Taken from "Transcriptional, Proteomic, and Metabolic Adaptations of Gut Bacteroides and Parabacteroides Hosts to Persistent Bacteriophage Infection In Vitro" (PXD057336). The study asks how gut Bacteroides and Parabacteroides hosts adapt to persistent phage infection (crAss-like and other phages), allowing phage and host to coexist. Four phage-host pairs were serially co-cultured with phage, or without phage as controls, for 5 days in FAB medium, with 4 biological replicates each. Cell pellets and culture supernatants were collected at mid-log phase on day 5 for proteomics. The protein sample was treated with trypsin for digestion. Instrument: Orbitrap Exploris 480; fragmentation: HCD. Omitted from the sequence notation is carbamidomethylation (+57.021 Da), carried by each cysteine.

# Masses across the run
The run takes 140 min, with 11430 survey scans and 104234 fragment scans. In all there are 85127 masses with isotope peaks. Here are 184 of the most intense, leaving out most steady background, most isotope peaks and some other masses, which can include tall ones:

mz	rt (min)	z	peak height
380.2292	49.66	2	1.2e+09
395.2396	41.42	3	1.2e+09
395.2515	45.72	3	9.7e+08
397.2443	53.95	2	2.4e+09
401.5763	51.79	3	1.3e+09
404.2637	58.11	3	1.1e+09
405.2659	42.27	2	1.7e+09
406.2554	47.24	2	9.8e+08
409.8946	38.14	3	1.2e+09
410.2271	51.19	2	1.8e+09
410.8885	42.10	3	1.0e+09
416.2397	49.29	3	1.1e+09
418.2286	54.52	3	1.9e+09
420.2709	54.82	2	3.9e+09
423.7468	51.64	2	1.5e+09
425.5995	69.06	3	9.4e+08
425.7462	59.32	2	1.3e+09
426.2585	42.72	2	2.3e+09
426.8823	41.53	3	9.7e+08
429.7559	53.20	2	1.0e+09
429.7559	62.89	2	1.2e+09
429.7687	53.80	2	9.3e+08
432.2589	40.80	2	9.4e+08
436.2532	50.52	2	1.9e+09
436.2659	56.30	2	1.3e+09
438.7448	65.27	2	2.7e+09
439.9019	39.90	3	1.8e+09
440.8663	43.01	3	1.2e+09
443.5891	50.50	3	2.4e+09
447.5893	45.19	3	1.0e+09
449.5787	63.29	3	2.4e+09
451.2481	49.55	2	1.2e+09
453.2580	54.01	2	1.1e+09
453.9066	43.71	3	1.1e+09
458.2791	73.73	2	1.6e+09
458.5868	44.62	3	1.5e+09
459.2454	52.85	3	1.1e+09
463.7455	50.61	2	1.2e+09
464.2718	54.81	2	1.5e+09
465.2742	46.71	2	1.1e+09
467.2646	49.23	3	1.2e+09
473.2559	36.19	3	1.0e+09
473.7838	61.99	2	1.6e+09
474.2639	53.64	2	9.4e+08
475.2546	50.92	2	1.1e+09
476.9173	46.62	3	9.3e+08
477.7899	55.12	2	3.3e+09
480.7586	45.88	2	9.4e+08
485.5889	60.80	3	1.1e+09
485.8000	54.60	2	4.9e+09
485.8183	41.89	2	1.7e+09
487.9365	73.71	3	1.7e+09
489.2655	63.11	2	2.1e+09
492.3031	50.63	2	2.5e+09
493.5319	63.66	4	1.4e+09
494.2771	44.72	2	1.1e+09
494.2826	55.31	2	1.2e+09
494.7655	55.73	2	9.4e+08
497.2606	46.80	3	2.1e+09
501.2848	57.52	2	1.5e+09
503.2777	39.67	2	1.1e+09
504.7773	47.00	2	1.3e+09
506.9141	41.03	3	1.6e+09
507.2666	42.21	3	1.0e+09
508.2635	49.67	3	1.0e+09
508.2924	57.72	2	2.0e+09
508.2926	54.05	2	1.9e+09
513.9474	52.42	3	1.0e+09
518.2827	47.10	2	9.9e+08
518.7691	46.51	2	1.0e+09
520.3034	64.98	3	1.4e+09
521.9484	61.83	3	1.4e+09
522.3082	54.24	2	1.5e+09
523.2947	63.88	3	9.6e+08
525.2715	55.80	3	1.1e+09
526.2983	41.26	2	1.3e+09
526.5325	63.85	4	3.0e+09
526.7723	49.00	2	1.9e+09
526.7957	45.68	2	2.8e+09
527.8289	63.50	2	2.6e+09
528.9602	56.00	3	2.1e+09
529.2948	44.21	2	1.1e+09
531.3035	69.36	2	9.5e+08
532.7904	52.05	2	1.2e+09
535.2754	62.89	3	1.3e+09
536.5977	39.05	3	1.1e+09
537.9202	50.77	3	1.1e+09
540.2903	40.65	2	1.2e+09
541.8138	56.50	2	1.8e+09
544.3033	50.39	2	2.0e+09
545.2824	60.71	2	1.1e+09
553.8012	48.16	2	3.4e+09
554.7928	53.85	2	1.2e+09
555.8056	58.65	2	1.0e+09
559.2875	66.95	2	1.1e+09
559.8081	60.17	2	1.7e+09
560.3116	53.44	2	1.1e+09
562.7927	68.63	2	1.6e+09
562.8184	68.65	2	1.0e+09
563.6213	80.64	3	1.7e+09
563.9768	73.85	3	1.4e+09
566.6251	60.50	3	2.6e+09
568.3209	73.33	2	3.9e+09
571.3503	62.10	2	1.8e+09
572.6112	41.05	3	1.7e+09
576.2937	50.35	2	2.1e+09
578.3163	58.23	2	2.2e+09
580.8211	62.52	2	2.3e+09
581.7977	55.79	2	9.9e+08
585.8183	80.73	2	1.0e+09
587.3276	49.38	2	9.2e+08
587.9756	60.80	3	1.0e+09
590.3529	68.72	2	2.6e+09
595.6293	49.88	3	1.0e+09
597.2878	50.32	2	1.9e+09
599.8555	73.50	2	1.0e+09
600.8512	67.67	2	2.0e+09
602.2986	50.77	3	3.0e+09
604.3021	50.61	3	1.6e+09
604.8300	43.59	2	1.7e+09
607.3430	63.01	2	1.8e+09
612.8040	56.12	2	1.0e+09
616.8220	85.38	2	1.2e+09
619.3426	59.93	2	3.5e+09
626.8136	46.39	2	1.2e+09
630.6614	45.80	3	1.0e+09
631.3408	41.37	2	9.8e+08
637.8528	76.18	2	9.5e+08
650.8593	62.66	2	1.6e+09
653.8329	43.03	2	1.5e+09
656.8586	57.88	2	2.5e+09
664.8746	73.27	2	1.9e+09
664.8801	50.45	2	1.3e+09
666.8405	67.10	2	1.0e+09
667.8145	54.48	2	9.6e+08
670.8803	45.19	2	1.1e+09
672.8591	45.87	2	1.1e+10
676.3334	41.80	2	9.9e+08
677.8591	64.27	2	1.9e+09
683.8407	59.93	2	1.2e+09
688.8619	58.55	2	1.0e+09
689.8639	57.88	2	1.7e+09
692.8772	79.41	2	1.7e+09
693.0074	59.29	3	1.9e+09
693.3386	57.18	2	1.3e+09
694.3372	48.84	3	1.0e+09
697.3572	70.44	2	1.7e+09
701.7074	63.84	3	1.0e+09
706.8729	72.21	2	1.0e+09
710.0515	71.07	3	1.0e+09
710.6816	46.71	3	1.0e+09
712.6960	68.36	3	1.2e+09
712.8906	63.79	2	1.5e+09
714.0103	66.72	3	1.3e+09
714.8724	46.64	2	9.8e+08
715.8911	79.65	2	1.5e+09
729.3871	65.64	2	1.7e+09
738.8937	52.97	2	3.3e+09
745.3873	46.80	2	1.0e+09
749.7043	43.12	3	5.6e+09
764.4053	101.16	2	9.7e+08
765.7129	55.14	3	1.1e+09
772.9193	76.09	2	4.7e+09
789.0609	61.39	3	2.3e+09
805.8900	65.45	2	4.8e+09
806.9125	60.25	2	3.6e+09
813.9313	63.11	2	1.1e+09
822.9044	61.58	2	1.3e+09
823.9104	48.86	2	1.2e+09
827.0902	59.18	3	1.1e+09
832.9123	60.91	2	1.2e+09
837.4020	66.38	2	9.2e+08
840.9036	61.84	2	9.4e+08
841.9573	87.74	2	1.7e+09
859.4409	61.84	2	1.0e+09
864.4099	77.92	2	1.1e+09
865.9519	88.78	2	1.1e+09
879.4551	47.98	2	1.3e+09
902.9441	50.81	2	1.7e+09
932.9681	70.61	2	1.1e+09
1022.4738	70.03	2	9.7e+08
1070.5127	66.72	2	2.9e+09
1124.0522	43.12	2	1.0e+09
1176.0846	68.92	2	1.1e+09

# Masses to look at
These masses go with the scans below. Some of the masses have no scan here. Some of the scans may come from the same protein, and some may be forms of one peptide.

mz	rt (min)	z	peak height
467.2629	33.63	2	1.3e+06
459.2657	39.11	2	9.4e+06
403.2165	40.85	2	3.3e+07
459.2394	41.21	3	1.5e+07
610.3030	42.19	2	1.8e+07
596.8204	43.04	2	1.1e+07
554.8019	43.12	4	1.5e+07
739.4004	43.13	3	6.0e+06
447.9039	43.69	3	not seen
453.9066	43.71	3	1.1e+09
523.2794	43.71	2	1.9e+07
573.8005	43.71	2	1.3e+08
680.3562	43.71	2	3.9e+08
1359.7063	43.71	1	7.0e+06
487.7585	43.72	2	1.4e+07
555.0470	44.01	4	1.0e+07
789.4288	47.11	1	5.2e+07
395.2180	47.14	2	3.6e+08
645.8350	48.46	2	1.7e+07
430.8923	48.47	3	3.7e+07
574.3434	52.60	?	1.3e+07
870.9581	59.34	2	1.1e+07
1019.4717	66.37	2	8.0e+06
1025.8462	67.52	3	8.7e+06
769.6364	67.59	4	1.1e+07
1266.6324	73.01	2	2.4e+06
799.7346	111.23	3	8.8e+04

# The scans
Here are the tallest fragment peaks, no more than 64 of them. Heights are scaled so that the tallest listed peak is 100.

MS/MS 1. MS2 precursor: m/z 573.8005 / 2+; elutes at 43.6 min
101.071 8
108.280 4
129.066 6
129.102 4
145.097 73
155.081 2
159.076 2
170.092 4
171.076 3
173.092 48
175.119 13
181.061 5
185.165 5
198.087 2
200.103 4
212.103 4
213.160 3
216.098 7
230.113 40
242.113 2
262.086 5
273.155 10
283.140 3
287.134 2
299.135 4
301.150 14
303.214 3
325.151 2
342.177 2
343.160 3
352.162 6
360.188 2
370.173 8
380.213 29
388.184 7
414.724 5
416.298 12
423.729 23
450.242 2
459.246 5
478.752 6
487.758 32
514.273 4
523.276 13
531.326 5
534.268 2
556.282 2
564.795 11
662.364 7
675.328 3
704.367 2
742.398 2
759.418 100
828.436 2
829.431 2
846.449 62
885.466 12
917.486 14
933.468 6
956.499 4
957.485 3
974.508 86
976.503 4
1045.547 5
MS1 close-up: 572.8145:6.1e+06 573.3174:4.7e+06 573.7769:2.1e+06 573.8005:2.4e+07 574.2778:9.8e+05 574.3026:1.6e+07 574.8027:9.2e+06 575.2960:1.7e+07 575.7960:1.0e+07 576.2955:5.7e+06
Candidate sequences:
1) TAGASPMDIKR, 0.99
From: Chaperonin GroEL (groL, A0A139LU47, Bacteroides intestinalis)
Fragment assignments:
- y1, 175.119
- y2, 303.214
- y3, 416.298
- y4, 531.326
- y5, 662.364
- y6, 759.418
- y6++, 380.213
- y7, 846.449
- y7++, 423.729
- y8, 917.486
- y8++, 459.246
- y9, 974.508
- y9++, 487.758
- y10, 1045.547
- y10++, 523.276
- b2, 173.092
- b3, 230.113
- b4, 301.150
- b5, 388.184
- y6-NH3, 742.398
- y7-H2O, 828.436
- y7-NH3, 829.431
- y7-H2O++, 414.724
- y8-H2O++, 450.242
- y9-H2O, 956.499
- y9-NH3, 957.485
- y9-H2O++, 478.752
- y10-H2O++, 514.273
- b2-H2O, 155.081
- b3-H2O, 212.103
- b4-H2O, 283.140
- b5-H2O, 370.173
- a2, 145.097
- a4, 273.155
- a5, 360.188
- precursor-H2O++, 564.795
- internal AG-CO, 101.071
- internal AG, 129.066
- internal AS, 159.076
- internal GAS-H2O, 198.087
- internal AGA, 200.103
- internal GAS, 216.098
- internal AGAS, 287.134

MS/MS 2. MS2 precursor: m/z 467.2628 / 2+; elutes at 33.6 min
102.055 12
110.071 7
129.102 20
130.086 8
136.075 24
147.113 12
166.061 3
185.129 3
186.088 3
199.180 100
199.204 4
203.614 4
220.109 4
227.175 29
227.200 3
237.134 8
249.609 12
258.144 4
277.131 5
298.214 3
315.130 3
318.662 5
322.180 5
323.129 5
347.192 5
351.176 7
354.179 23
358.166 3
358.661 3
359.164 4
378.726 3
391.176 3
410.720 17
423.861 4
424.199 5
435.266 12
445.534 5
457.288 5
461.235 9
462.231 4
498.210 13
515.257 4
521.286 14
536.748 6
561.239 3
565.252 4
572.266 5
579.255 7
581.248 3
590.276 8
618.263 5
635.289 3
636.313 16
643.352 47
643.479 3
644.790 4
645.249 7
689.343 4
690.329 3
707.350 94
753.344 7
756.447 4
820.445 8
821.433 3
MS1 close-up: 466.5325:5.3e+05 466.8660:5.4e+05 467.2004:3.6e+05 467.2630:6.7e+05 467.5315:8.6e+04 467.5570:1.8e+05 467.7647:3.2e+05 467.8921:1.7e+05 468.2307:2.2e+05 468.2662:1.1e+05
Candidate sequences:
1) LIADAM(+15.99)RK, 0.98
From: Chaperonin GroEL (groL, A0A139LU47, Bacteroides intestinalis)
Fragment assignments:
- y1, 147.113
- y4, 521.286
- y5, 636.313
- y5++, 318.662
- y6, 707.350
- y6++, 354.179
- y7++, 410.720
- b2, 227.175
- b3, 298.214
- y1-H2O, 129.102
- y1-NH3, 130.086
- y4-CH4SO, 457.288
- y6-CH4SO, 643.352
- y6-H2O, 689.343
- y6-NH3, 690.329
- y6-CH4SO++, 322.180
- a2, 199.180
- precursor-CH4SO++, 435.266
- internal IA, 185.129
Apparently also in the isolation window: VHNM(+15.99)M(+15.99)YENAEK/3 at m/z 466.53, with b2 237.134, y3 347.192, b3 351.176, y4 461.235, b4 498.210, y5 590.276, b5 645.249, y6 753.344

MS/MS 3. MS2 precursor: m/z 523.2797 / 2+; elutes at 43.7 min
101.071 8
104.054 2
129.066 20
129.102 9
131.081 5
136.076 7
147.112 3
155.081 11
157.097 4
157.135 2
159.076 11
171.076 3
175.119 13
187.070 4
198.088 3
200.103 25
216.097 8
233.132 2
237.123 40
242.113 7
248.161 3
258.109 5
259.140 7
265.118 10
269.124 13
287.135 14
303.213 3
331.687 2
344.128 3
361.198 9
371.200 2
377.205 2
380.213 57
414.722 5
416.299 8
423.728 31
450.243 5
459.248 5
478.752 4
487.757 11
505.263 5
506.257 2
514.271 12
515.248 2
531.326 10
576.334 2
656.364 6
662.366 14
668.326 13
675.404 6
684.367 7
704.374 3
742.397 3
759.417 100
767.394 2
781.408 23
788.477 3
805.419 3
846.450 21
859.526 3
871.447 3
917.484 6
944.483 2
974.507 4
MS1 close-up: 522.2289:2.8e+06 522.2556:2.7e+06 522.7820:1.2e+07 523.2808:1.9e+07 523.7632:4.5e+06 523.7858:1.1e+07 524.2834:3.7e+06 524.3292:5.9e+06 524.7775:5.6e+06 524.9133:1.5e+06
Compared with scan 1, this peptide measures about 101.04 Da lighter. The two peak together, so the shorter may have broken off the longer in the ion source. The peaks in common include scan 1's y6, y6++, y7, y7++, y8, y8++, y9 and y9++. Shifted by that mass: scan 1's b4 to 200.103 (b3 here), b5 to 287.135 (b4 here).
Candidate sequences:
1) AGASPMDIKR, 0.99
From: Chaperonin GroEL (groL, A0A139LU47, Bacteroides intestinalis)
Fragment assignments:
- y1, 175.119
- y2, 303.213
- y3, 416.299
- y4, 531.326
- y5, 662.366
- y5++, 331.687
- y6, 759.417
- y6++, 380.213
- y7, 846.450
- y7++, 423.728
- y8, 917.484
- y8++, 459.248
- y9, 974.507
- y9++, 487.757
- b2, 129.066
- b3, 200.103
- b4, 287.135
- y6-NH3, 742.397
- y7-H2O++, 414.722
- y8-H2O++, 450.243
- y9-H2O++, 478.752
- b4-H2O, 269.124
- a2, 101.071
- a4, 259.140
- precursor-H2O++, 514.271
- internal AS-CO, 131.081
- internal AS, 159.076
- internal GAS-H2O, 198.088
- internal GAS, 216.097
- internal PMD, 344.128
- Imm-M, 104.054

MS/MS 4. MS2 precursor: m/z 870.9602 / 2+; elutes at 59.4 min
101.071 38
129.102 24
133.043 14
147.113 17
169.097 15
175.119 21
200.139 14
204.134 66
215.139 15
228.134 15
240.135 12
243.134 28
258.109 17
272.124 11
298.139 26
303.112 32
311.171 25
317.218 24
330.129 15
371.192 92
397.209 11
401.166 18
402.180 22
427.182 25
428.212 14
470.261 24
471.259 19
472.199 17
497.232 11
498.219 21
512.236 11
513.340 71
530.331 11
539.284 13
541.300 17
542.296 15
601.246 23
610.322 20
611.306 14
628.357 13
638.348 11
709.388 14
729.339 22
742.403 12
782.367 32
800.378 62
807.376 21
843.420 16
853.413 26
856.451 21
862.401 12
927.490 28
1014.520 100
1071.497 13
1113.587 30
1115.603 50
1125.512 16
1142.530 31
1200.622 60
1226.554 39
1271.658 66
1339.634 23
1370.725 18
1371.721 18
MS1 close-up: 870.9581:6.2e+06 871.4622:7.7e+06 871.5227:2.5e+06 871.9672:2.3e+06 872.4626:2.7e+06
Candidate sequences:
1) IEQVASVSANNDPVIGK, 0.99
From: Chaperonin GroEL (groL, A0A139LU47, Bacteroides intestinalis)
Fragment assignments:
- y1, 147.113
- y2, 204.134
- y3, 317.218
- y5, 513.340
- y7, 742.403
- y8, 856.451
- y9, 927.490
- y10, 1014.520
- y11, 1113.587
- y12, 1200.622
- y13, 1271.658
- y14, 1370.725
- b2, 243.134
- b3, 371.192
- b4, 470.261
- b5, 541.300
- y1-H2O, 129.102
- b6-H2O, 610.322
- b6-NH3, 611.306
- b7-H2O, 709.388
- a2, 215.139
- internal QV-CO, 200.139
- internal QV, 228.134
- internal EQ, 258.109
- internal EQVA, 428.212
- Imm-Q, 101.071
- y14 isotope, 1371.721

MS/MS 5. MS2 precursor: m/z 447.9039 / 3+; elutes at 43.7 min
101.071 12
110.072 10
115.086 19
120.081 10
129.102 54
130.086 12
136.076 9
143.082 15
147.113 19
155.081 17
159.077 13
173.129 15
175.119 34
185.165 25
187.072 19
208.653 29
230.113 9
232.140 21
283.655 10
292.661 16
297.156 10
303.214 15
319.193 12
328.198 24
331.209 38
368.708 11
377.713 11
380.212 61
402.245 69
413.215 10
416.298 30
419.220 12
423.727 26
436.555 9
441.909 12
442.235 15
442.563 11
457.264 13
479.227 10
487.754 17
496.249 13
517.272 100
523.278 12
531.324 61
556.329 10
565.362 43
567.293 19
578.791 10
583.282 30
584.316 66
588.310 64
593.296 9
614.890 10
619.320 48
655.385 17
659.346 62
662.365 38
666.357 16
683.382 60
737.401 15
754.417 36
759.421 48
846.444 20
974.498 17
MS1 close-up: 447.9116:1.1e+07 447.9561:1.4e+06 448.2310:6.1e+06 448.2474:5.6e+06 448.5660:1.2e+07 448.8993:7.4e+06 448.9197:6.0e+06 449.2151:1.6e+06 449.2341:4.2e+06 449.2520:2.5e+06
Against scan 1, this peptide measures about 195.10 Da heavier. The peaks in common include that scan's y5, y6, y6++, y7, y7++, y9, y9++ and y10++. Shifted by that mass: scan 1's b4 to 496.249 (b6 here), b5 to 583.282 (b7 here).
Candidate sequences:
1) NVT(-18.01)AGASPMDIKR, 0.85
From: Chaperonin GroEL (groL, A0A139LU47, Bacteroides intestinalis)
Fragment assignments:
- y1, 175.119
- y2, 303.214
- y3, 416.298
- y3++, 208.653
- y4, 531.324
- y5, 662.365
- y6, 759.421
- y6++, 380.212
- y7, 846.444
- y7++, 423.727
- y9, 974.498
- y9++, 487.754
- y10++, 523.278
- b3, 297.156
- b6, 496.249
- b7, 583.282
- b6-NH3, 479.227

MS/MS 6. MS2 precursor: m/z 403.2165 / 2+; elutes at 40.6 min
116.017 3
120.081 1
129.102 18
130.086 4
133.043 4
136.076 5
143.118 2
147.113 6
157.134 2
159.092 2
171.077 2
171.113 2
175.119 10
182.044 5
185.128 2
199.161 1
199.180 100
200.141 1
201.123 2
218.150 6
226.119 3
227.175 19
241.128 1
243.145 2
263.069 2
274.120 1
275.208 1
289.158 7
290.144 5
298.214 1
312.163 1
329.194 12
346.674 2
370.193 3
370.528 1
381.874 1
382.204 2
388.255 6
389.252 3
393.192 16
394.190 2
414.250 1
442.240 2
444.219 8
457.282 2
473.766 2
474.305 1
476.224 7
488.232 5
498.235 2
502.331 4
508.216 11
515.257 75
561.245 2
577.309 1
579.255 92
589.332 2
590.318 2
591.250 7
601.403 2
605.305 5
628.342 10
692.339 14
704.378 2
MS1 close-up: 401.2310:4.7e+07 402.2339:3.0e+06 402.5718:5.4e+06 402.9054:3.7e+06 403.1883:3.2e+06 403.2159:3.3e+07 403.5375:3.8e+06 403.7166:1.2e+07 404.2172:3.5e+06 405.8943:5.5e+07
Against scan 2, the neutral mass is about 128.09 Da lighter. Shared peaks include scan 2's b2 and b3. Shifted by that mass, divided by the ion's charge: scan 2's y4 to 393.192 (y3 here), y5 to 508.216 (y4 here), y6 to 579.255 (y5 here), y7++ to 346.674 (y6++ here).
Candidate sequences:
1) LIADAM(+15.99)R, 0.98
From: Chaperonin GroEL (groL, A0A139LU47, Bacteroides intestinalis)
Fragment assignments:
- y1, 175.119
- y3, 393.192
- y4, 508.216
- y5, 579.255
- y6, 692.339
- y6++, 346.674
- b2, 227.175
- b3, 298.214
- y3-CH4SO, 329.194
- y4-CH4SO, 444.219
- y5-CH4SO, 515.257
- y5-H2O, 561.245
- y6-CH4SO, 628.342
- a2, 199.180
- internal IA-CO, 157.134
- internal IA, 185.128

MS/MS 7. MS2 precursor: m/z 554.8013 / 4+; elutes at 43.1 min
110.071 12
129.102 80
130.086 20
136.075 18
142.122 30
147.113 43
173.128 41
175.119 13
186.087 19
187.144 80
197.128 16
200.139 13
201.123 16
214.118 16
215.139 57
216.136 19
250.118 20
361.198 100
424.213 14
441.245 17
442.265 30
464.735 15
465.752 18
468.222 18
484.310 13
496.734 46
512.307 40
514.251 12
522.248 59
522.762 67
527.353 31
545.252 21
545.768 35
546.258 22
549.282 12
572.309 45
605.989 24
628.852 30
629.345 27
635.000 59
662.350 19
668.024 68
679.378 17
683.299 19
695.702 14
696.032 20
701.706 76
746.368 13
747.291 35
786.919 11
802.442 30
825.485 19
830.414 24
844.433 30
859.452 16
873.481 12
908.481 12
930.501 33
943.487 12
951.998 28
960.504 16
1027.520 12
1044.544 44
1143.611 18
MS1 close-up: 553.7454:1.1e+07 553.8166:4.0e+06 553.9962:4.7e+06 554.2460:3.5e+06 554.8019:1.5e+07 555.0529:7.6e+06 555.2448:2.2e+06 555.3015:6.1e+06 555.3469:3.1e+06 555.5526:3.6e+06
Candidate sequences:
1) ITVSKDNTTIVNGAGDKQNIK, 0.99
From: Chaperonin GroEL (groL, A0A139LU47, Bacteroides intestinalis)
Fragment assignments:
- y1, 147.113
- y7, 802.442
- y8, 873.481
- y9, 930.501
- y9++, 465.752
- y10, 1044.544
- y11, 1143.611
- y11++, 572.309
- y12++, 628.852
- y13++, 679.378
- y15++, 786.919
- y16++, 844.433
- y17++, 908.481
- y17+++, 605.989
- y18++, 951.998
- y18+++, 635.000
- y19+++, 668.024
- y20+++, 701.706
- b2, 215.139
- b8, 859.452
- b9, 960.504
- y1-H2O, 129.102
- y1-NH3, 130.086
- y10-NH3, 1027.520
- b2-H2O, 197.128
- b5-NH3, 512.307
- a2, 187.144
- internal TV-CO, 173.128
- internal GAG, 186.087
- internal TV, 201.123
- internal VN, 214.118
- internal SK, 216.136

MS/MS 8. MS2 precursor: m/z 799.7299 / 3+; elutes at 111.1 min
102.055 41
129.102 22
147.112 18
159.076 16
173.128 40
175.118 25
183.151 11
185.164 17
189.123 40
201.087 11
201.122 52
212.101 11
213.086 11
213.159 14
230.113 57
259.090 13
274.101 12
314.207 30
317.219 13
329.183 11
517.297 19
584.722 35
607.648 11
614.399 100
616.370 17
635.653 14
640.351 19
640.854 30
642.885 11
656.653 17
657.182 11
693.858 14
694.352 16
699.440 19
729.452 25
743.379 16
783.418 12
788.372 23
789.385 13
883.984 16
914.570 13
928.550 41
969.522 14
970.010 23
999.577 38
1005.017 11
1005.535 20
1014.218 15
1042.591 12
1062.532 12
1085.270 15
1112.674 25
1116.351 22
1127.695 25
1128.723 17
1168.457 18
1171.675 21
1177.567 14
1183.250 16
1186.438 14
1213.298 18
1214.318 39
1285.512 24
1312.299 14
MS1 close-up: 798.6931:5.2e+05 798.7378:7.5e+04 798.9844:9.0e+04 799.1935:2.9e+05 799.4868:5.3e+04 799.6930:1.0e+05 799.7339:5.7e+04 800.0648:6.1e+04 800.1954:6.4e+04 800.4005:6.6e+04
Candidate sequences:
1) TGDDAGDGTTTATVLAQAIVAEGLK with a sodium ion in place of a proton (+21.982 Da); the site is not settled, 0.90
From: Chaperonin GroEL (groL, A0A139LU47, Bacteroides intestinalis)
Fragment assignments:
- y1, 147.112
- y3, 317.219
- y5, 517.297
- y6, 616.370
- y7, 729.452
- y9, 928.550
- y10, 999.577
- y11, 1112.674
- y20++, 969.522
- y21++, 1005.017
- y22++, 1062.532
- b2, 159.076
- b3, 274.101
- b13, 1186.438
- b14, 1285.512
- y1-H2O, 129.102
- b13-H2O, 1168.457
- internal TVL, 314.207
- Imm-E, 102.055

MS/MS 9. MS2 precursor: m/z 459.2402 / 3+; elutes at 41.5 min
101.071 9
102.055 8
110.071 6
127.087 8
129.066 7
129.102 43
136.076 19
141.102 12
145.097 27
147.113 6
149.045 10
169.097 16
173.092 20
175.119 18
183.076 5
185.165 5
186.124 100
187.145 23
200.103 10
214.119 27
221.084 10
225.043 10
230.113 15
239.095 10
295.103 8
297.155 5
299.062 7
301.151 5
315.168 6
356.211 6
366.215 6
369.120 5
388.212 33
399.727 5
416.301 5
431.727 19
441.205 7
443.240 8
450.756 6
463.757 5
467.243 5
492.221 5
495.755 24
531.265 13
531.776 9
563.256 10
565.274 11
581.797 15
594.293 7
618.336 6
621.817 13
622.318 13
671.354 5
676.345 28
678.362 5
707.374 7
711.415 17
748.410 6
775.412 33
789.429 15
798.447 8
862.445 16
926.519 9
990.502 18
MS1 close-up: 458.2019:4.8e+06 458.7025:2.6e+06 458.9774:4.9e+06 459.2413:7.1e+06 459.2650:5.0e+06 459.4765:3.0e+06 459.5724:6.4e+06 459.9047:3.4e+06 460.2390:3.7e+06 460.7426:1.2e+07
Candidate sequences:
1) NVTAGASPM(+15.99)DIKR, 0.99
From: Chaperonin GroEL (groL, A0A139LU47, Bacteroides intestinalis)
Fragment assignments:
- y1, 175.119
- y3, 416.301
- y5, 678.362
- y6, 775.412
- y6++, 388.212
- y7, 862.445
- y7++, 431.727
- y8++, 467.243
- y9, 990.502
- y9++, 495.755
- y11++, 581.797
- b2, 214.119
- b3, 315.168
- y6-CH4SO, 711.415
- y6-CH4SO++, 356.211
- y7-CH4SO, 798.447
- y7-CH4SO++, 399.727
- y9-CH4SO++, 463.757
- b3-H2O, 297.155
- a2, 186.124
- internal AG-CO, 101.071
- internal AG, 129.066
- internal TA-CO, 145.097
- internal TA, 173.092
- internal AGA, 200.103
- internal TAG, 230.113
- internal TAGA, 301.151

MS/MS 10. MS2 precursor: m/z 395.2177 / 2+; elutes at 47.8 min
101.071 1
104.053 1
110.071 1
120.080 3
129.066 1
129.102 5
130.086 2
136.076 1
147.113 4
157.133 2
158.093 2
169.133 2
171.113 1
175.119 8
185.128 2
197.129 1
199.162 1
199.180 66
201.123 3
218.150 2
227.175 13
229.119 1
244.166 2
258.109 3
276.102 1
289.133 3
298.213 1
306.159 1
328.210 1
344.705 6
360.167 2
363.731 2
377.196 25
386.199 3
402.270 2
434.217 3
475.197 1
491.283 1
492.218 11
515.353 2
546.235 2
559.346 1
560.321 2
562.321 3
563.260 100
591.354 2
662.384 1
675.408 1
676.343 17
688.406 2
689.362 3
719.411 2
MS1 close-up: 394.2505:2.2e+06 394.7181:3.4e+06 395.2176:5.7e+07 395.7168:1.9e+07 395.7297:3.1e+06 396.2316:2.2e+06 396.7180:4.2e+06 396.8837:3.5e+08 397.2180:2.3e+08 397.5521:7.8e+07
Relative to scan 6, this peptide measures about 16.00 Da lighter. Shared peaks include that scan's b2, b3 and y1. Shifted by that mass: that scan's y3 to 377.196, y4 to 492.218, y5 to 563.260, y6 to 676.343.
Candidate sequences:
1) LIADAMR, 0.99
From: Chaperonin GroEL (groL, A0A139LU47, Bacteroides intestinalis)
Fragment assignments:
- y1, 175.119
- y2, 306.159
- y3, 377.196
- y4, 492.218
- y5, 563.260
- y6, 676.343
- b2, 227.175
- b3, 298.213
- y1-NH3, 158.093
- y2-NH3, 289.133
- y3-NH3, 360.167
- y4-NH3, 475.197
- y5-NH3, 546.235
- a2, 199.180
- internal IA-CO, 157.133
- internal IA, 185.128
- internal ADA, 258.109
- Imm-M, 104.053
Apparently also in the isolation window: AGM(+15.99)IALAK/2 at m/z 395.73, with b2 129.066, y1 147.113, y2 218.150, b3 276.102, y4 402.270, y5 515.353, y7 719.411

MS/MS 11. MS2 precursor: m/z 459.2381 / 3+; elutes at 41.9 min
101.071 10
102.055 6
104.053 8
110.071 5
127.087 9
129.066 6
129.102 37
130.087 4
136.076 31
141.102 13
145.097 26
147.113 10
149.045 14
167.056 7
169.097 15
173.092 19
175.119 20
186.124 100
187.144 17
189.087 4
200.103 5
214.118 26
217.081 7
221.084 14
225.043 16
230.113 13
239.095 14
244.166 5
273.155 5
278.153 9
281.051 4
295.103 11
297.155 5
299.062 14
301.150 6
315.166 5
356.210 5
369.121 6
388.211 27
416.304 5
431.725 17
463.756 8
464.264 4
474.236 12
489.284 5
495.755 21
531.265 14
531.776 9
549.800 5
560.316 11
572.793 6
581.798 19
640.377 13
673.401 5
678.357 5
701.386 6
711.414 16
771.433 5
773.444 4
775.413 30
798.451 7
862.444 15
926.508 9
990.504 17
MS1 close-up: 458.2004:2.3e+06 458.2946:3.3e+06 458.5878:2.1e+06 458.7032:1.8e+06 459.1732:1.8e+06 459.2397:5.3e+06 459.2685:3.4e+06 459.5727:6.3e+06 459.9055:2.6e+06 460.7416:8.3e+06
The same precursor as scan 9 and at about the same time. Shared peaks include that scan's y5, y6, y6++, y7, y7++, y9, y9++ and y11++.
Candidate sequences:
1) NVTAGASPM(+15.99)DIKR, 0.99
From: Chaperonin GroEL (groL, A0A139LU47, Bacteroides intestinalis)
Fragment assignments:
- y1, 175.119
- y5, 678.357
- y6, 775.413
- y6++, 388.211
- y7, 862.444
- y7++, 431.725
- y9, 990.504
- y9++, 495.755
- y11++, 581.798
- b2, 214.118
- b3, 315.166
- y6-CH4SO, 711.414
- y6-CH4SO++, 356.210
- y7-CH4SO, 798.451
- y9-CH4SO, 926.508
- y9-CH4SO++, 463.756
- y11-CH4SO++, 549.800
- y11-H2O++, 572.793
- b3-H2O, 297.155
- a2, 186.124
- internal AG-CO, 101.071
- internal AG, 129.066
- internal TA-CO, 145.097
- internal TA, 173.092
- internal AGA, 200.103
- internal TAG, 230.113
- internal TAGA, 301.150
- Imm-M, 104.053

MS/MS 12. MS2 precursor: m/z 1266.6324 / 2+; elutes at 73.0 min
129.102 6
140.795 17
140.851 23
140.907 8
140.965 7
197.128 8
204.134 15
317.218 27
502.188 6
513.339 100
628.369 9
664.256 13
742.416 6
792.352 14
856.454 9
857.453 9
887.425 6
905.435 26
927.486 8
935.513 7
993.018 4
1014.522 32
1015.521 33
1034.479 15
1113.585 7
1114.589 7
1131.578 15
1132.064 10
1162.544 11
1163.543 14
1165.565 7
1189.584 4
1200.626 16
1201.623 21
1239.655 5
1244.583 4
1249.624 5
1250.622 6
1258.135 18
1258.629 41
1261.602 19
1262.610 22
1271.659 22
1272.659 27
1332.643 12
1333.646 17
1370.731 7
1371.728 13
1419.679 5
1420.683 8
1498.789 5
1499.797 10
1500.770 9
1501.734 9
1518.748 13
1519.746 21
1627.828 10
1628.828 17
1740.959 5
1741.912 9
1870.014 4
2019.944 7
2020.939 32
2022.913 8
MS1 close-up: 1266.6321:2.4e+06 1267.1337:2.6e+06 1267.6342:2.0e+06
Against scan 4, this peptide measures about 791.34 Da heavier. Recurring here: that scan's y7, y8, y9, y10, y11, y12, y13 and y14. Moved by the same mass: that scan's b2 to 1034.479 (b9 here), b3 to 1162.544 (b10 here), b4 to 1261.602 (b11 here), b5 to 1332.643 (b12 here).
Candidate sequences:
1) VGDNYDKIEQVASVSANNDPVIGK, 0.99
From: Chaperonin GroEL (groL, A0A139LU47, Bacteroides intestinalis)
Fragment assignments:
- y2, 204.134
- y3, 317.218
- y5, 513.339
- y6, 628.369
- y7, 742.416
- y8, 856.454
- y9, 927.486
- y10, 1014.522
- y11, 1113.585
- y12, 1200.626
- y13, 1271.659
- y14, 1370.731
- y15, 1498.789
- y16, 1627.828
- b6, 664.256
- b7, 792.352
- b8, 905.435
- b9, 1034.479
- b10, 1162.544
- b11, 1261.602
- b12, 1332.643
- b13, 1419.679
- b14, 1518.748
- b19, 2019.944
- b8-H2O, 887.425
- b11-NH3, 1244.583
- b14-NH3, 1501.734
- a2, 129.102
- precursor-NH3++, 1258.135
- internal PV, 197.128
- y8 isotope, 857.453
- y10 isotope, 1015.521
- y11 isotope, 1114.589
- b10 isotope, 1163.543
- y12 isotope, 1201.623
- precursor-NH3++ isotope, 1258.629
- b11 isotope, 1262.610
- y13 isotope, 1272.659
- b12 isotope, 1333.646
- b13 isotope, 1420.683
- b14 isotope, 1519.746
- y16 isotope, 1628.828

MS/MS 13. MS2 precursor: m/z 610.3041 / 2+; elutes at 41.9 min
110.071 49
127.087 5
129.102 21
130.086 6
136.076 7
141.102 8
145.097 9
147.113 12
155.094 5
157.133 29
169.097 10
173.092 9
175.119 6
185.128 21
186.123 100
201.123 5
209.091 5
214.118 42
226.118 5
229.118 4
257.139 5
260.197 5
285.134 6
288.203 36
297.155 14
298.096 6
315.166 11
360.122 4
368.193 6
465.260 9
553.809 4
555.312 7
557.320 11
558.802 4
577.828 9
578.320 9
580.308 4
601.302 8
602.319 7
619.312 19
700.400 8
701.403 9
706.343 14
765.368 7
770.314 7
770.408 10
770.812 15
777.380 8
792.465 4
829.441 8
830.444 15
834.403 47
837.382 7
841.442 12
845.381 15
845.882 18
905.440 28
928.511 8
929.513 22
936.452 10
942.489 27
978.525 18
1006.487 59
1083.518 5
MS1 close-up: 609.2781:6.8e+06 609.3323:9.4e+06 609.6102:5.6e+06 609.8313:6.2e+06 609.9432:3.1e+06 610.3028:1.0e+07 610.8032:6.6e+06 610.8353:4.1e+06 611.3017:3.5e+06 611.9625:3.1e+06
Against scan 11, the neutral mass is about 156.10 Da lighter. The peaks in common include scan 11's b2 and b3. Moved by the same mass: scan 11's y6 to 619.312 (y5 here), y7 to 706.343 (y6 here), y9 to 834.403 (y8 here).
Candidate sequences:
1) NVTAGASPM(+15.99)DIK, 0.99
From: Chaperonin GroEL (groL, A0A139LU47, Bacteroides intestinalis)
Fragment assignments:
- y1, 147.113
- y2, 260.197
- y5, 619.312
- y6, 706.343
- y7, 777.380
- y8, 834.403
- y9, 905.440
- y10, 1006.487
- b2, 214.118
- b3, 315.166
- b9, 845.381
- y1-H2O, 129.102
- y1-NH3, 130.086
- y5-CH4SO, 555.312
- y8-CH4SO, 770.408
- y9-CH4SO, 841.442
- y10-CH4SO, 942.489
- b3-H2O, 297.155
- b4-H2O, 368.193
- a2, 186.123
- internal TA-CO, 145.097
- internal TA, 173.092
- internal VT, 201.123
- internal DI, 229.118
- internal PM(+15.99)D, 360.122

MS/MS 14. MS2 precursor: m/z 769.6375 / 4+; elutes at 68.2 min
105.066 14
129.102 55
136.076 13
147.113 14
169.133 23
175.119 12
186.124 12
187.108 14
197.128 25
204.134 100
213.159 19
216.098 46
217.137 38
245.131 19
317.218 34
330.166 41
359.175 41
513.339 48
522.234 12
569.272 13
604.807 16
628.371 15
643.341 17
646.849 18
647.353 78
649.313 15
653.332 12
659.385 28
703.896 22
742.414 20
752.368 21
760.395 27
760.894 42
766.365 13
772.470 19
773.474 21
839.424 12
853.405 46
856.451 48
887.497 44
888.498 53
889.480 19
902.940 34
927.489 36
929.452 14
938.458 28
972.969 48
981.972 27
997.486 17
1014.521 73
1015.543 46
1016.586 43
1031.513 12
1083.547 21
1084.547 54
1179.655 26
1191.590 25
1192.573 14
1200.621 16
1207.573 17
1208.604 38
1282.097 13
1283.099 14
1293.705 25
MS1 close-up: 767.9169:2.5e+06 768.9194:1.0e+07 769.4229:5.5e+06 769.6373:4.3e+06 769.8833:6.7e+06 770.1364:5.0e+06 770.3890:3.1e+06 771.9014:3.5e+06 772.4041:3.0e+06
Compared with scan 12, this peptide measures about 543.27 Da heavier. Shared peaks include scan 12's y3, y5, y6, y7, y8, y9, y10 and y12.
Candidate sequences:
1) SQAEKVGDNYDKIEQVASVSANNDPVIGK, 0.99
From: Chaperonin GroEL (groL, A0A139LU47, Bacteroides intestinalis)
Fragment assignments:
- y1, 147.113
- y2, 204.134
- y3, 317.218
- y5, 513.339
- y6, 628.371
- y7, 742.414
- y8, 856.451
- y9, 927.489
- y10, 1014.521
- y12, 1200.621
- b2, 216.098
- b6, 643.341
- b15++, 853.405
- b15+++, 569.272
- b16++, 902.940
- b17++, 938.458
- b18++, 981.972
- b19++, 1031.513
- b24++, 1282.097
- y1-H2O, 129.102
- y2-H2O, 186.124
- y2-NH3, 187.108
- y8-NH3, 839.424
- y10-NH3, 997.486
- b17-H2O++, 929.452
- b18-H2O++, 972.969
- internal PV-CO, 169.133
- internal PV, 197.128
- internal VI, 213.159
- Imm-Y, 136.076
Apparently also in the isolation window: MINYKDLGLVNTR/2 at m/z 768.91, with y1 175.119, b2 245.131, b3 359.175, b4 522.234, y6 659.385, y7 772.470, y8 887.497

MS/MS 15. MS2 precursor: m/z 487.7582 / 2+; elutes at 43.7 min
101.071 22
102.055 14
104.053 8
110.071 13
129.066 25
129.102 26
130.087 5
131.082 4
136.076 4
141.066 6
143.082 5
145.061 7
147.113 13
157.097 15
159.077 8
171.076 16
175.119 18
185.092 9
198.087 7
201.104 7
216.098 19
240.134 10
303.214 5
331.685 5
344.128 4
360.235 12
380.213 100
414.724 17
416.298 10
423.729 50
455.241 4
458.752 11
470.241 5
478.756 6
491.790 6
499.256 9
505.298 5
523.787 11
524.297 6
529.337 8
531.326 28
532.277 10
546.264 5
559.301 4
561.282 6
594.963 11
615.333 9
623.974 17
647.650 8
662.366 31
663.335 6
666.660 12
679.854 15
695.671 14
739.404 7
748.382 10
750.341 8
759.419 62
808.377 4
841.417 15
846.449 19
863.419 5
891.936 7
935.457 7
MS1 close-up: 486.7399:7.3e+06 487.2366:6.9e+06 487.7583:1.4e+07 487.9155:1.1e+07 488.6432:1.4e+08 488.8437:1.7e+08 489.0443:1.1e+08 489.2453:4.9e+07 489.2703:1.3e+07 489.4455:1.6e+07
Relative to scan 3, the neutral mass is about 71.04 Da lighter. The two peak together, so the shorter may have broken off the longer in the ion source. Shared peaks include that scan's y3, y4, y5, y5++, y6, y6++, y7 and y7++. Shifted by that mass: that scan's b4 to 216.098 (b3 here).
Candidate sequences:
1) GASPMDIKR, 0.99
From: Chaperonin GroEL (groL, A0A139LU47, Bacteroides intestinalis)
Fragment assignments:
- y1, 175.119
- y2, 303.214
- y3, 416.298
- y4, 531.326
- y5, 662.366
- y5++, 331.685
- y6, 759.419
- y6++, 380.213
- y7, 846.449
- y7++, 423.729
- b2, 129.066
- b3, 216.098
- y7-H2O++, 414.724
- b3-H2O, 198.087
- a2, 101.071
- precursor-H2O++, 478.756
- internal AS-CO, 131.082
- internal AS-H2O, 141.066
- internal SP-CO, 157.097
- internal AS, 159.077
- internal SP, 185.092
- internal PMD, 344.128
- Imm-M, 104.053

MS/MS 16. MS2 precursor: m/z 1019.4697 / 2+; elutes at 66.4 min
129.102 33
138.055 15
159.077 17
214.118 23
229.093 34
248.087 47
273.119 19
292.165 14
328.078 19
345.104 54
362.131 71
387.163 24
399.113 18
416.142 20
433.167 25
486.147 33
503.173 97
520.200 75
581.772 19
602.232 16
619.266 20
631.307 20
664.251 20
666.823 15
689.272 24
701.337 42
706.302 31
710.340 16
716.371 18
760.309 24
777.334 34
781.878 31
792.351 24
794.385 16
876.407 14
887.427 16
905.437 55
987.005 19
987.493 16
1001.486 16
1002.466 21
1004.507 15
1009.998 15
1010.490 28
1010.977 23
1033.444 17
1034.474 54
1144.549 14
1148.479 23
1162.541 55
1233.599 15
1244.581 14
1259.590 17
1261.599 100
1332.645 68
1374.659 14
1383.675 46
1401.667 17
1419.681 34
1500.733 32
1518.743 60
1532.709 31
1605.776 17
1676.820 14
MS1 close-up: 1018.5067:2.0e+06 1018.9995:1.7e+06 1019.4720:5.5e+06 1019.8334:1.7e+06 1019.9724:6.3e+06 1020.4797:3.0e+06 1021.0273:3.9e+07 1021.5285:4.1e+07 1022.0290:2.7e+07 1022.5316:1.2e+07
Against scan 12, the neutral mass is about 494.33 Da lighter. Recurring here: scan 12's b7, b8, b9, b10, b11, b12, b13 and b14. Shifted by that mass: that scan's y7 to 248.087 (y2 here), y8 to 362.131 (y3 here), y9 to 433.167 (y4 here), y10 to 520.200 (y5 here), y11 to 619.266 (y6 here).
Candidate sequences:
1) VGDNYDKIEQVASVSANND, 0.99
From: Chaperonin GroEL (groL, A0A139LU47, Bacteroides intestinalis)
Fragment assignments:
- y2, 248.087
- y3, 362.131
- y4, 433.167
- y5, 520.200
- y6, 619.266
- y7, 706.302
- y8, 777.334
- y9, 876.407
- b6, 664.251
- b7, 792.351
- b8, 905.437
- b9, 1034.474
- b10, 1162.541
- b10++, 581.772
- b11, 1261.599
- b11++, 631.307
- b12, 1332.645
- b12++, 666.823
- b13, 1419.681
- b13++, 710.340
- b14, 1518.743
- b15, 1605.776
- b16, 1676.820
- y3-NH3, 345.104
- y4-NH3, 416.142
- y5-NH3, 503.173
- y6-NH3, 602.232
- y7-NH3, 689.272
- y8-NH3, 760.309
- b8-H2O, 887.427
- b11-NH3, 1244.581
- b13-H2O, 1401.667
- b13-H2O++, 701.337
- b14-H2O, 1500.733
- b15-H2O++, 794.385
- a2, 129.102
- internal AS, 159.077
- internal NN, 229.093
- internal SAN, 273.119
- internal SANN, 387.163

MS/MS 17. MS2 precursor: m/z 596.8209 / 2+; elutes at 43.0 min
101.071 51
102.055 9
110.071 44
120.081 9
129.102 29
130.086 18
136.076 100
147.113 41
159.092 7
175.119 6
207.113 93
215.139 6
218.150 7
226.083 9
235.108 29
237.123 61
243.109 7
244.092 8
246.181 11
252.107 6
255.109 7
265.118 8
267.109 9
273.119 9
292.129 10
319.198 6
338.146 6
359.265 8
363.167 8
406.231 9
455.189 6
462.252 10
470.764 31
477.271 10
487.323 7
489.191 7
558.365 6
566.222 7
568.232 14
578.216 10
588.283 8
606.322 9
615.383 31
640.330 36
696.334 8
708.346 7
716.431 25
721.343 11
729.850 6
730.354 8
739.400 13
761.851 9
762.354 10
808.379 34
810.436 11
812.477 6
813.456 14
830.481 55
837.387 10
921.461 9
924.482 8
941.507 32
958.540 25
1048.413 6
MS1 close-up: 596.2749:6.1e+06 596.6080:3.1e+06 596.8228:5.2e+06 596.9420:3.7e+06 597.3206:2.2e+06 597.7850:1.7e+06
Candidate sequences:
1) AYQNTGAQLVK, 0.99
From: Chaperonin GroEL (groL, A0A139LU47, Bacteroides intestinalis)
Fragment assignments:
- y1, 147.113
- y2, 246.181
- y3, 359.265
- y4, 487.323
- y5, 558.365
- y6, 615.383
- y7, 716.431
- y8, 830.481
- y9, 958.540
- b2, 235.108
- b3, 363.167
- y1-H2O, 129.102
- y1-NH3, 130.086
- y8-NH3, 813.456
- y9-NH3, 941.507
- y9-H2O++, 470.764
- a2, 207.113
- internal QN, 243.109
- internal NTG-H2O, 255.109
- internal NTG, 273.119
- internal YQ, 292.129
- Imm-Q, 101.071
- Imm-Y, 136.076

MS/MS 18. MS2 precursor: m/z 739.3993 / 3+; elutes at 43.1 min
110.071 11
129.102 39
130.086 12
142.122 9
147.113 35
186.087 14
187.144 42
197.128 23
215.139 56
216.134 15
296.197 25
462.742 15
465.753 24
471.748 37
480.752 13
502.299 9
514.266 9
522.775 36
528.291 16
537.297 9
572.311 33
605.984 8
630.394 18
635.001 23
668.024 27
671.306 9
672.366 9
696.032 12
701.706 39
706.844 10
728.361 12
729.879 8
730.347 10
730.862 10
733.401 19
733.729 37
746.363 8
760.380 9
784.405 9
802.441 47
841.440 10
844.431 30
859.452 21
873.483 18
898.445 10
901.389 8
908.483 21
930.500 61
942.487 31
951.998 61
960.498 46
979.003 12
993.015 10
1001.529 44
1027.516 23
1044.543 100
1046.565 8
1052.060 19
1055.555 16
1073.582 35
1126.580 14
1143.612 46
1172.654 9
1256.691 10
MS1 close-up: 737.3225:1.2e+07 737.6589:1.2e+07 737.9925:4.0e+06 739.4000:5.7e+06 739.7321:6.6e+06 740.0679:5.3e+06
Same neutral mass as scan 7, in a different charge state and at about the same time. Recurring here: scan 7's y11, y11++, y16++, y17++, y18++, y18+++, y19+++ and y20+++.
Candidate sequences:
1) ITVSKDNTTIVNGAGDKQNIK, 0.99
From: Chaperonin GroEL (groL, A0A139LU47, Bacteroides intestinalis)
Fragment assignments:
- y1, 147.113
- y4, 502.299
- y5, 630.394
- y7, 802.441
- y8, 873.483
- y9, 930.500
- y9++, 465.753
- y10, 1044.543
- y10++, 522.775
- y11, 1143.612
- y11++, 572.311
- y12, 1256.691
- y16++, 844.431
- y17++, 908.483
- y18++, 951.998
- y18+++, 635.001
- y19++, 1001.529
- y19+++, 668.024
- y20++, 1052.060
- y20+++, 701.706
- b2, 215.139
- b8, 859.452
- b9, 960.498
- b9++, 480.752
- b10, 1073.582
- b10++, 537.297
- b11, 1172.654
- b13++, 672.366
- b19++, 979.003
- y1-H2O, 129.102
- y1-NH3, 130.086
- y10-NH3, 1027.516
- y10-NH3++, 514.266
- y11-NH3, 1126.580
- y19-NH3++, 993.015
- b2-H2O, 197.128
- b3-H2O, 296.197
- b8-H2O, 841.440
- b9-H2O, 942.487
- b9-H2O++, 471.748
- b10-H2O++, 528.291
- a2, 187.144
- precursor-H2O+++, 733.401
- precursor-NH3+++, 733.729
- internal GAG, 186.087
- internal SK, 216.134

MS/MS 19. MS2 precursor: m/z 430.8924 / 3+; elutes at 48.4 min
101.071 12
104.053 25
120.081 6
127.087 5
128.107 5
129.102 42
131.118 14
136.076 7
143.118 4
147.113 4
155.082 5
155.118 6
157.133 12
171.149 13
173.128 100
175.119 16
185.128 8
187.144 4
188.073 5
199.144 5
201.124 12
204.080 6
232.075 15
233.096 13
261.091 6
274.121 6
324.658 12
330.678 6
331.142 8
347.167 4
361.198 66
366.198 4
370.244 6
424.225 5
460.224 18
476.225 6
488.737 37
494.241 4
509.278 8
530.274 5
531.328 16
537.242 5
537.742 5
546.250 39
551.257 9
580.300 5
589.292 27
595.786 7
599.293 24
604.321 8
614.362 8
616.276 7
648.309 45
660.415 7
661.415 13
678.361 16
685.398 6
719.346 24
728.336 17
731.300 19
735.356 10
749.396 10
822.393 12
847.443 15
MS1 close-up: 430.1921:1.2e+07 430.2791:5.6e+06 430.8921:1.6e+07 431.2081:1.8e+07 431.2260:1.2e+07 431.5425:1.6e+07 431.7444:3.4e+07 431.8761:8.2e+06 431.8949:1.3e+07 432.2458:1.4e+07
Candidate sequences:
1) ICAVKAPGFGDR, 0.99
From: Chaperonin GroEL (groL, A0A139LU47, Bacteroides intestinalis)
Fragment assignments:
- y1, 175.119
- y3, 347.167
- y5, 551.257
- y6, 648.309
- y6++, 324.658
- y7, 719.346
- y8, 847.443
- y8++, 424.225
- y10++, 509.278
- y11++, 589.292
- b2, 274.121
- y4-H2O, 476.225
- internal CAV, 331.142
- internal AVKA, 370.244
- Imm-F, 120.081

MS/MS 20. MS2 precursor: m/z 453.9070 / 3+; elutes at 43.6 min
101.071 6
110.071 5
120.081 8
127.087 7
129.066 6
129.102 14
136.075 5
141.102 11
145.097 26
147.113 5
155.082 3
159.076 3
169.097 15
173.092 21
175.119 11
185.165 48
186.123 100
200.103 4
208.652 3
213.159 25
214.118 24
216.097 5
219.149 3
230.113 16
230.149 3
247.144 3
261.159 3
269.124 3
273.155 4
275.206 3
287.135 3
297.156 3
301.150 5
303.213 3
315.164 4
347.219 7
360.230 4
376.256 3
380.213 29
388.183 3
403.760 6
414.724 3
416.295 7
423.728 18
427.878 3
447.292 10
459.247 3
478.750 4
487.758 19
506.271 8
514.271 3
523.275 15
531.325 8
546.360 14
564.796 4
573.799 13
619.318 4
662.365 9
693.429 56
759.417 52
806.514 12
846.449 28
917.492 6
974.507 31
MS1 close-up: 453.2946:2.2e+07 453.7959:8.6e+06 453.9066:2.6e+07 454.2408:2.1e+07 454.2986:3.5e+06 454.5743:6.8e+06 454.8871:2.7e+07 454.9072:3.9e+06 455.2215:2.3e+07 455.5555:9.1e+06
Relative to scan 11, this peptide measures about 15.99 Da lighter. Recurring here: scan 11's b2, b3 and y1. Shifted by that mass, divided by the ion's charge: scan 11's y5 to 662.365, y6 to 759.417, y6++ to 380.213, y7 to 846.449, y7++ to 423.728.
Candidate sequences:
1) NVTAGASPMDIKR, 0.99
From: Chaperonin GroEL (groL, A0A139LU47, Bacteroides intestinalis)
Fragment assignments:
- y1, 175.119
- y2, 303.213
- y3, 416.295
- y3++, 208.652
- y4, 531.325
- y5, 662.365
- y6, 759.417
- y6++, 380.213
- y7, 846.449
- y7++, 423.728
- y8, 917.492
- y8++, 459.247
- y9, 974.507
- y9++, 487.758
- y10++, 523.275
- y11++, 573.799
- b2, 214.118
- b3, 315.164
- y7-H2O++, 414.724
- y9-H2O++, 478.750
- y11-H2O++, 564.796
- b3-H2O, 297.156
- a2, 186.123
- internal AG-CO, 101.071
- internal AG, 129.066
- internal TA-CO, 145.097
- internal TA-H2O, 155.082
- internal AS, 159.076
- internal TA, 173.092
- internal AGA, 200.103
- internal GAS, 216.097
- internal TAG, 230.113
- internal AGAS, 287.135
- internal TAGA, 301.150
Apparently also in the isolation window: VLFVATKK/2 at m/z 453.29, with y1 147.113, b2 213.159, y2 275.206, b3 360.230, y3 376.256, y4 447.292, y5 546.360, y6 693.429, y7 806.514

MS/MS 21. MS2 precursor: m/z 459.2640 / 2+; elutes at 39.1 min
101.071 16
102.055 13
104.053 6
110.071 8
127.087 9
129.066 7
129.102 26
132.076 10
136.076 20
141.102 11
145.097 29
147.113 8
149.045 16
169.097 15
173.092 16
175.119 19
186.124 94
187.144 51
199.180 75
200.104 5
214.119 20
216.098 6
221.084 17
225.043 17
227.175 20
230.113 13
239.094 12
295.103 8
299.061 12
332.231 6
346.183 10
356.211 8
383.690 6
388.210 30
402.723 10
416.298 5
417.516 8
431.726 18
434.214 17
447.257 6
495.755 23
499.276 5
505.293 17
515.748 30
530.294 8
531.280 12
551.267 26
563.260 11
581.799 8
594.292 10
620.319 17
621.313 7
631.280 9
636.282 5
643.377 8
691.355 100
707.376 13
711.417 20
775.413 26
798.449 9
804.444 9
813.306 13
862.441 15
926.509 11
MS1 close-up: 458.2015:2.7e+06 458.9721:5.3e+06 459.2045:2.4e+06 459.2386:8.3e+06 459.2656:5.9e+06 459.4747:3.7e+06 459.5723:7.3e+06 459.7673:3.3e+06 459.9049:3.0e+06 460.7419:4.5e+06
Relative to scan 2, this peptide measures about 16.00 Da lighter. Recurring here: that scan's b2 and y1. Shifted by that mass, divided by the ion's charge: scan 2's y4 to 505.293, y5 to 620.319, y6 to 691.355, y6++ to 346.183, y7++ to 402.723.
Candidate sequences:
1) LIADAMRK, 0.98
From: Chaperonin GroEL (groL, A0A139LU47, Bacteroides intestinalis)
Fragment assignments:
- y1, 147.113
- y4, 505.293
- y5, 620.319
- y6, 691.355
- y6++, 346.183
- y7, 804.444
- y7++, 402.723
- b2, 227.175
- y1-H2O, 129.102
- a2, 199.180
- Imm-M, 104.053
Apparently also in the isolation window: TIDSHQDTEVLM(+15.99)DGKK/4 at m/z 458.97, with y3 332.231, y4 447.257, y5 594.292, y6 707.376

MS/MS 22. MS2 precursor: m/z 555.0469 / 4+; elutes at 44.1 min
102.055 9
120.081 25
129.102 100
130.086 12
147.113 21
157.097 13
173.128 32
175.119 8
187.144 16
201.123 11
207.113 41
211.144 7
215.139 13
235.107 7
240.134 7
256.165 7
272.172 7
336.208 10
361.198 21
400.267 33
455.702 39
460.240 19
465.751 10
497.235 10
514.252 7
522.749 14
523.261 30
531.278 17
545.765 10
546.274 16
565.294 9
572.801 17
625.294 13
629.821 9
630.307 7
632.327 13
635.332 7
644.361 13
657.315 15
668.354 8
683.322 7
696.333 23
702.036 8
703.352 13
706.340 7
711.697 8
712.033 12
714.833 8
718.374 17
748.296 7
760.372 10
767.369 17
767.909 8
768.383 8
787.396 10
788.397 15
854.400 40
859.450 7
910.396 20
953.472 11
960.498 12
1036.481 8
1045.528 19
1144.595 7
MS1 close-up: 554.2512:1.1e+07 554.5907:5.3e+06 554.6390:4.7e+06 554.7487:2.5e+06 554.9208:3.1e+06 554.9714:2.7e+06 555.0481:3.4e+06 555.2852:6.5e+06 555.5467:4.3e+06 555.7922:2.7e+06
Relative to scan 7, this peptide measures about 0.98 Da heavier. The peaks in common include scan 7's b2, b8, b9, y1 and y9++. Moved by the same mass, divided by the ion's charge: scan 7's y10 to 1045.528, y11 to 1144.595, y11++ to 572.801, y18+++ to 635.332, y19+++ to 668.354.
Candidate sequences:
1) ITVSKDNTTIVN(+0.98)GAGDKQNIK, 0.98
From: Chaperonin GroEL (groL, A0A139LU47, Bacteroides intestinalis)
Fragment assignments:
- y1, 147.113
- y9++, 465.751
- y10, 1045.528
- y10++, 523.261
- y11, 1144.595
- y11++, 572.801
- y18+++, 635.332
- y19+++, 668.354
- y20+++, 702.036
- b2, 215.139
- b6, 644.361
- b8, 859.450
- b9, 960.498
- y1-H2O, 129.102
- y1-NH3, 130.086
- b5-H2O++, 256.165
- a2, 187.144

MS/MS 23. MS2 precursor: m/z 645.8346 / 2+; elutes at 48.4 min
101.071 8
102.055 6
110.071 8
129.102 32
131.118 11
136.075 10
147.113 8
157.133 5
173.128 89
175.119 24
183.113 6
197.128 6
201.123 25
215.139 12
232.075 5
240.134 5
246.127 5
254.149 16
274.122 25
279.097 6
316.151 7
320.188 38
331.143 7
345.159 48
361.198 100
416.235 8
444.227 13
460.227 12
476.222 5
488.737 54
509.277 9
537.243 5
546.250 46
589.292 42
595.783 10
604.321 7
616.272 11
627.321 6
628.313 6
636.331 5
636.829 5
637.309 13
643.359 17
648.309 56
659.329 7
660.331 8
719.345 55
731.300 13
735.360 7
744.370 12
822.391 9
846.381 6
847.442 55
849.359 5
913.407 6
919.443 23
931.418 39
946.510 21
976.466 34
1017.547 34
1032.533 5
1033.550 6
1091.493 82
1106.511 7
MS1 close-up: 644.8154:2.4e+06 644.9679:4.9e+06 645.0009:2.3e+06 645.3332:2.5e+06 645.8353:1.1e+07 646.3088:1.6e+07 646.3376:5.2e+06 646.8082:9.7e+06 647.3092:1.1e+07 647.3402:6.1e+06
Same neutral mass as scan 19, in a different charge state and at about the same time. Recurring here: scan 19's b2, y1, y6, y7, y8, y10++ and y11++.
Candidate sequences:
1) ICAVKAPGFGDR, 0.99
From: Chaperonin GroEL (groL, A0A139LU47, Bacteroides intestinalis)
Fragment assignments:
- y1, 175.119
- y6, 648.309
- y7, 719.345
- y8, 847.442
- y9, 946.510
- y10, 1017.547
- y10++, 509.277
- y11++, 589.292
- b2, 274.122
- b3, 345.159
- b4, 444.227
- b6, 643.359
- y4-H2O, 476.222
- a2, 246.127
- a4, 416.235
- precursor-H2O++, 636.829
- internal CAV, 331.143

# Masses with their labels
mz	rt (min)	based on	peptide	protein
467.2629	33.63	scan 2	LIADAM(+15.99)RK	groL
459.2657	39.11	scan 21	LIADAMRK	groL
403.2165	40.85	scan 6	LIADAM(+15.99)R	groL
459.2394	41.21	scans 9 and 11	NVTAGASPM(+15.99)DIKR	groL
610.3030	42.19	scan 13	NVTAGASPM(+15.99)DIK	groL
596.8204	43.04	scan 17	AYQNTGAQLVK	groL
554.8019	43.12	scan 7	ITVSKDNTTIVNGAGDKQNIK	groL
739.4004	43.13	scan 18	ITVSKDNTTIVNGAGDKQNIK	groL
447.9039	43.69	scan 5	NVT(-18.01)AGASPMDIKR	groL
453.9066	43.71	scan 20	NVTAGASPMDIKR	groL
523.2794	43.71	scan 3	AGASPMDIKR	groL
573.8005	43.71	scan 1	TAGASPMDIKR	groL
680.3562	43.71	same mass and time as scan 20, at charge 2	NVTAGASPMDIKR	groL
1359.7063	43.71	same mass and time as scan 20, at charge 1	NVTAGASPMDIKR	groL
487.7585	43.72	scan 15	GASPMDIKR	groL
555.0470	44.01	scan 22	ITVSKDNTTIVN(+0.98)GAGDKQNIK	groL
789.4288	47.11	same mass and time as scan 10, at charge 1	LIADAMR	groL
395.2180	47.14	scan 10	LIADAMR	groL
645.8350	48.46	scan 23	ICAVKAPGFGDR	groL
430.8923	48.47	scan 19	ICAVKAPGFGDR	groL
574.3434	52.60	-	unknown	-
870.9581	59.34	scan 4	IEQVASVSANNDPVIGK	groL
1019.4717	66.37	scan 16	VGDNYDKIEQVASVSANND	groL
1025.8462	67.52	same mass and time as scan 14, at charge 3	SQAEKVGDNYDKIEQVASVSANNDPVIGK	groL
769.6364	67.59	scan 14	SQAEKVGDNYDKIEQVASVSANNDPVIGK	groL
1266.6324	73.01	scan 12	VGDNYDKIEQVASVSANNDPVIGK	groL
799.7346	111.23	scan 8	TGDDAGDGTTTATVLAQAIVAEGLK with a sodium ion in place of a proton (+21.982 Da); the site is not settled	groL

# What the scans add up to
- Scans 1, 2, 3, 4, 5, 6, 7, 8, 9, 10, 11, 12, 13, 14, 15, 16, 17, 18, 19, 20, 21, 22 and 23: 15 peptides of Chaperonin GroEL (groL, A0A139LU47, Bacteroides intestinalis). These scans cover residues 64-74, 80-117, 132-168, 273-284 and 323-343 of its 545 residues.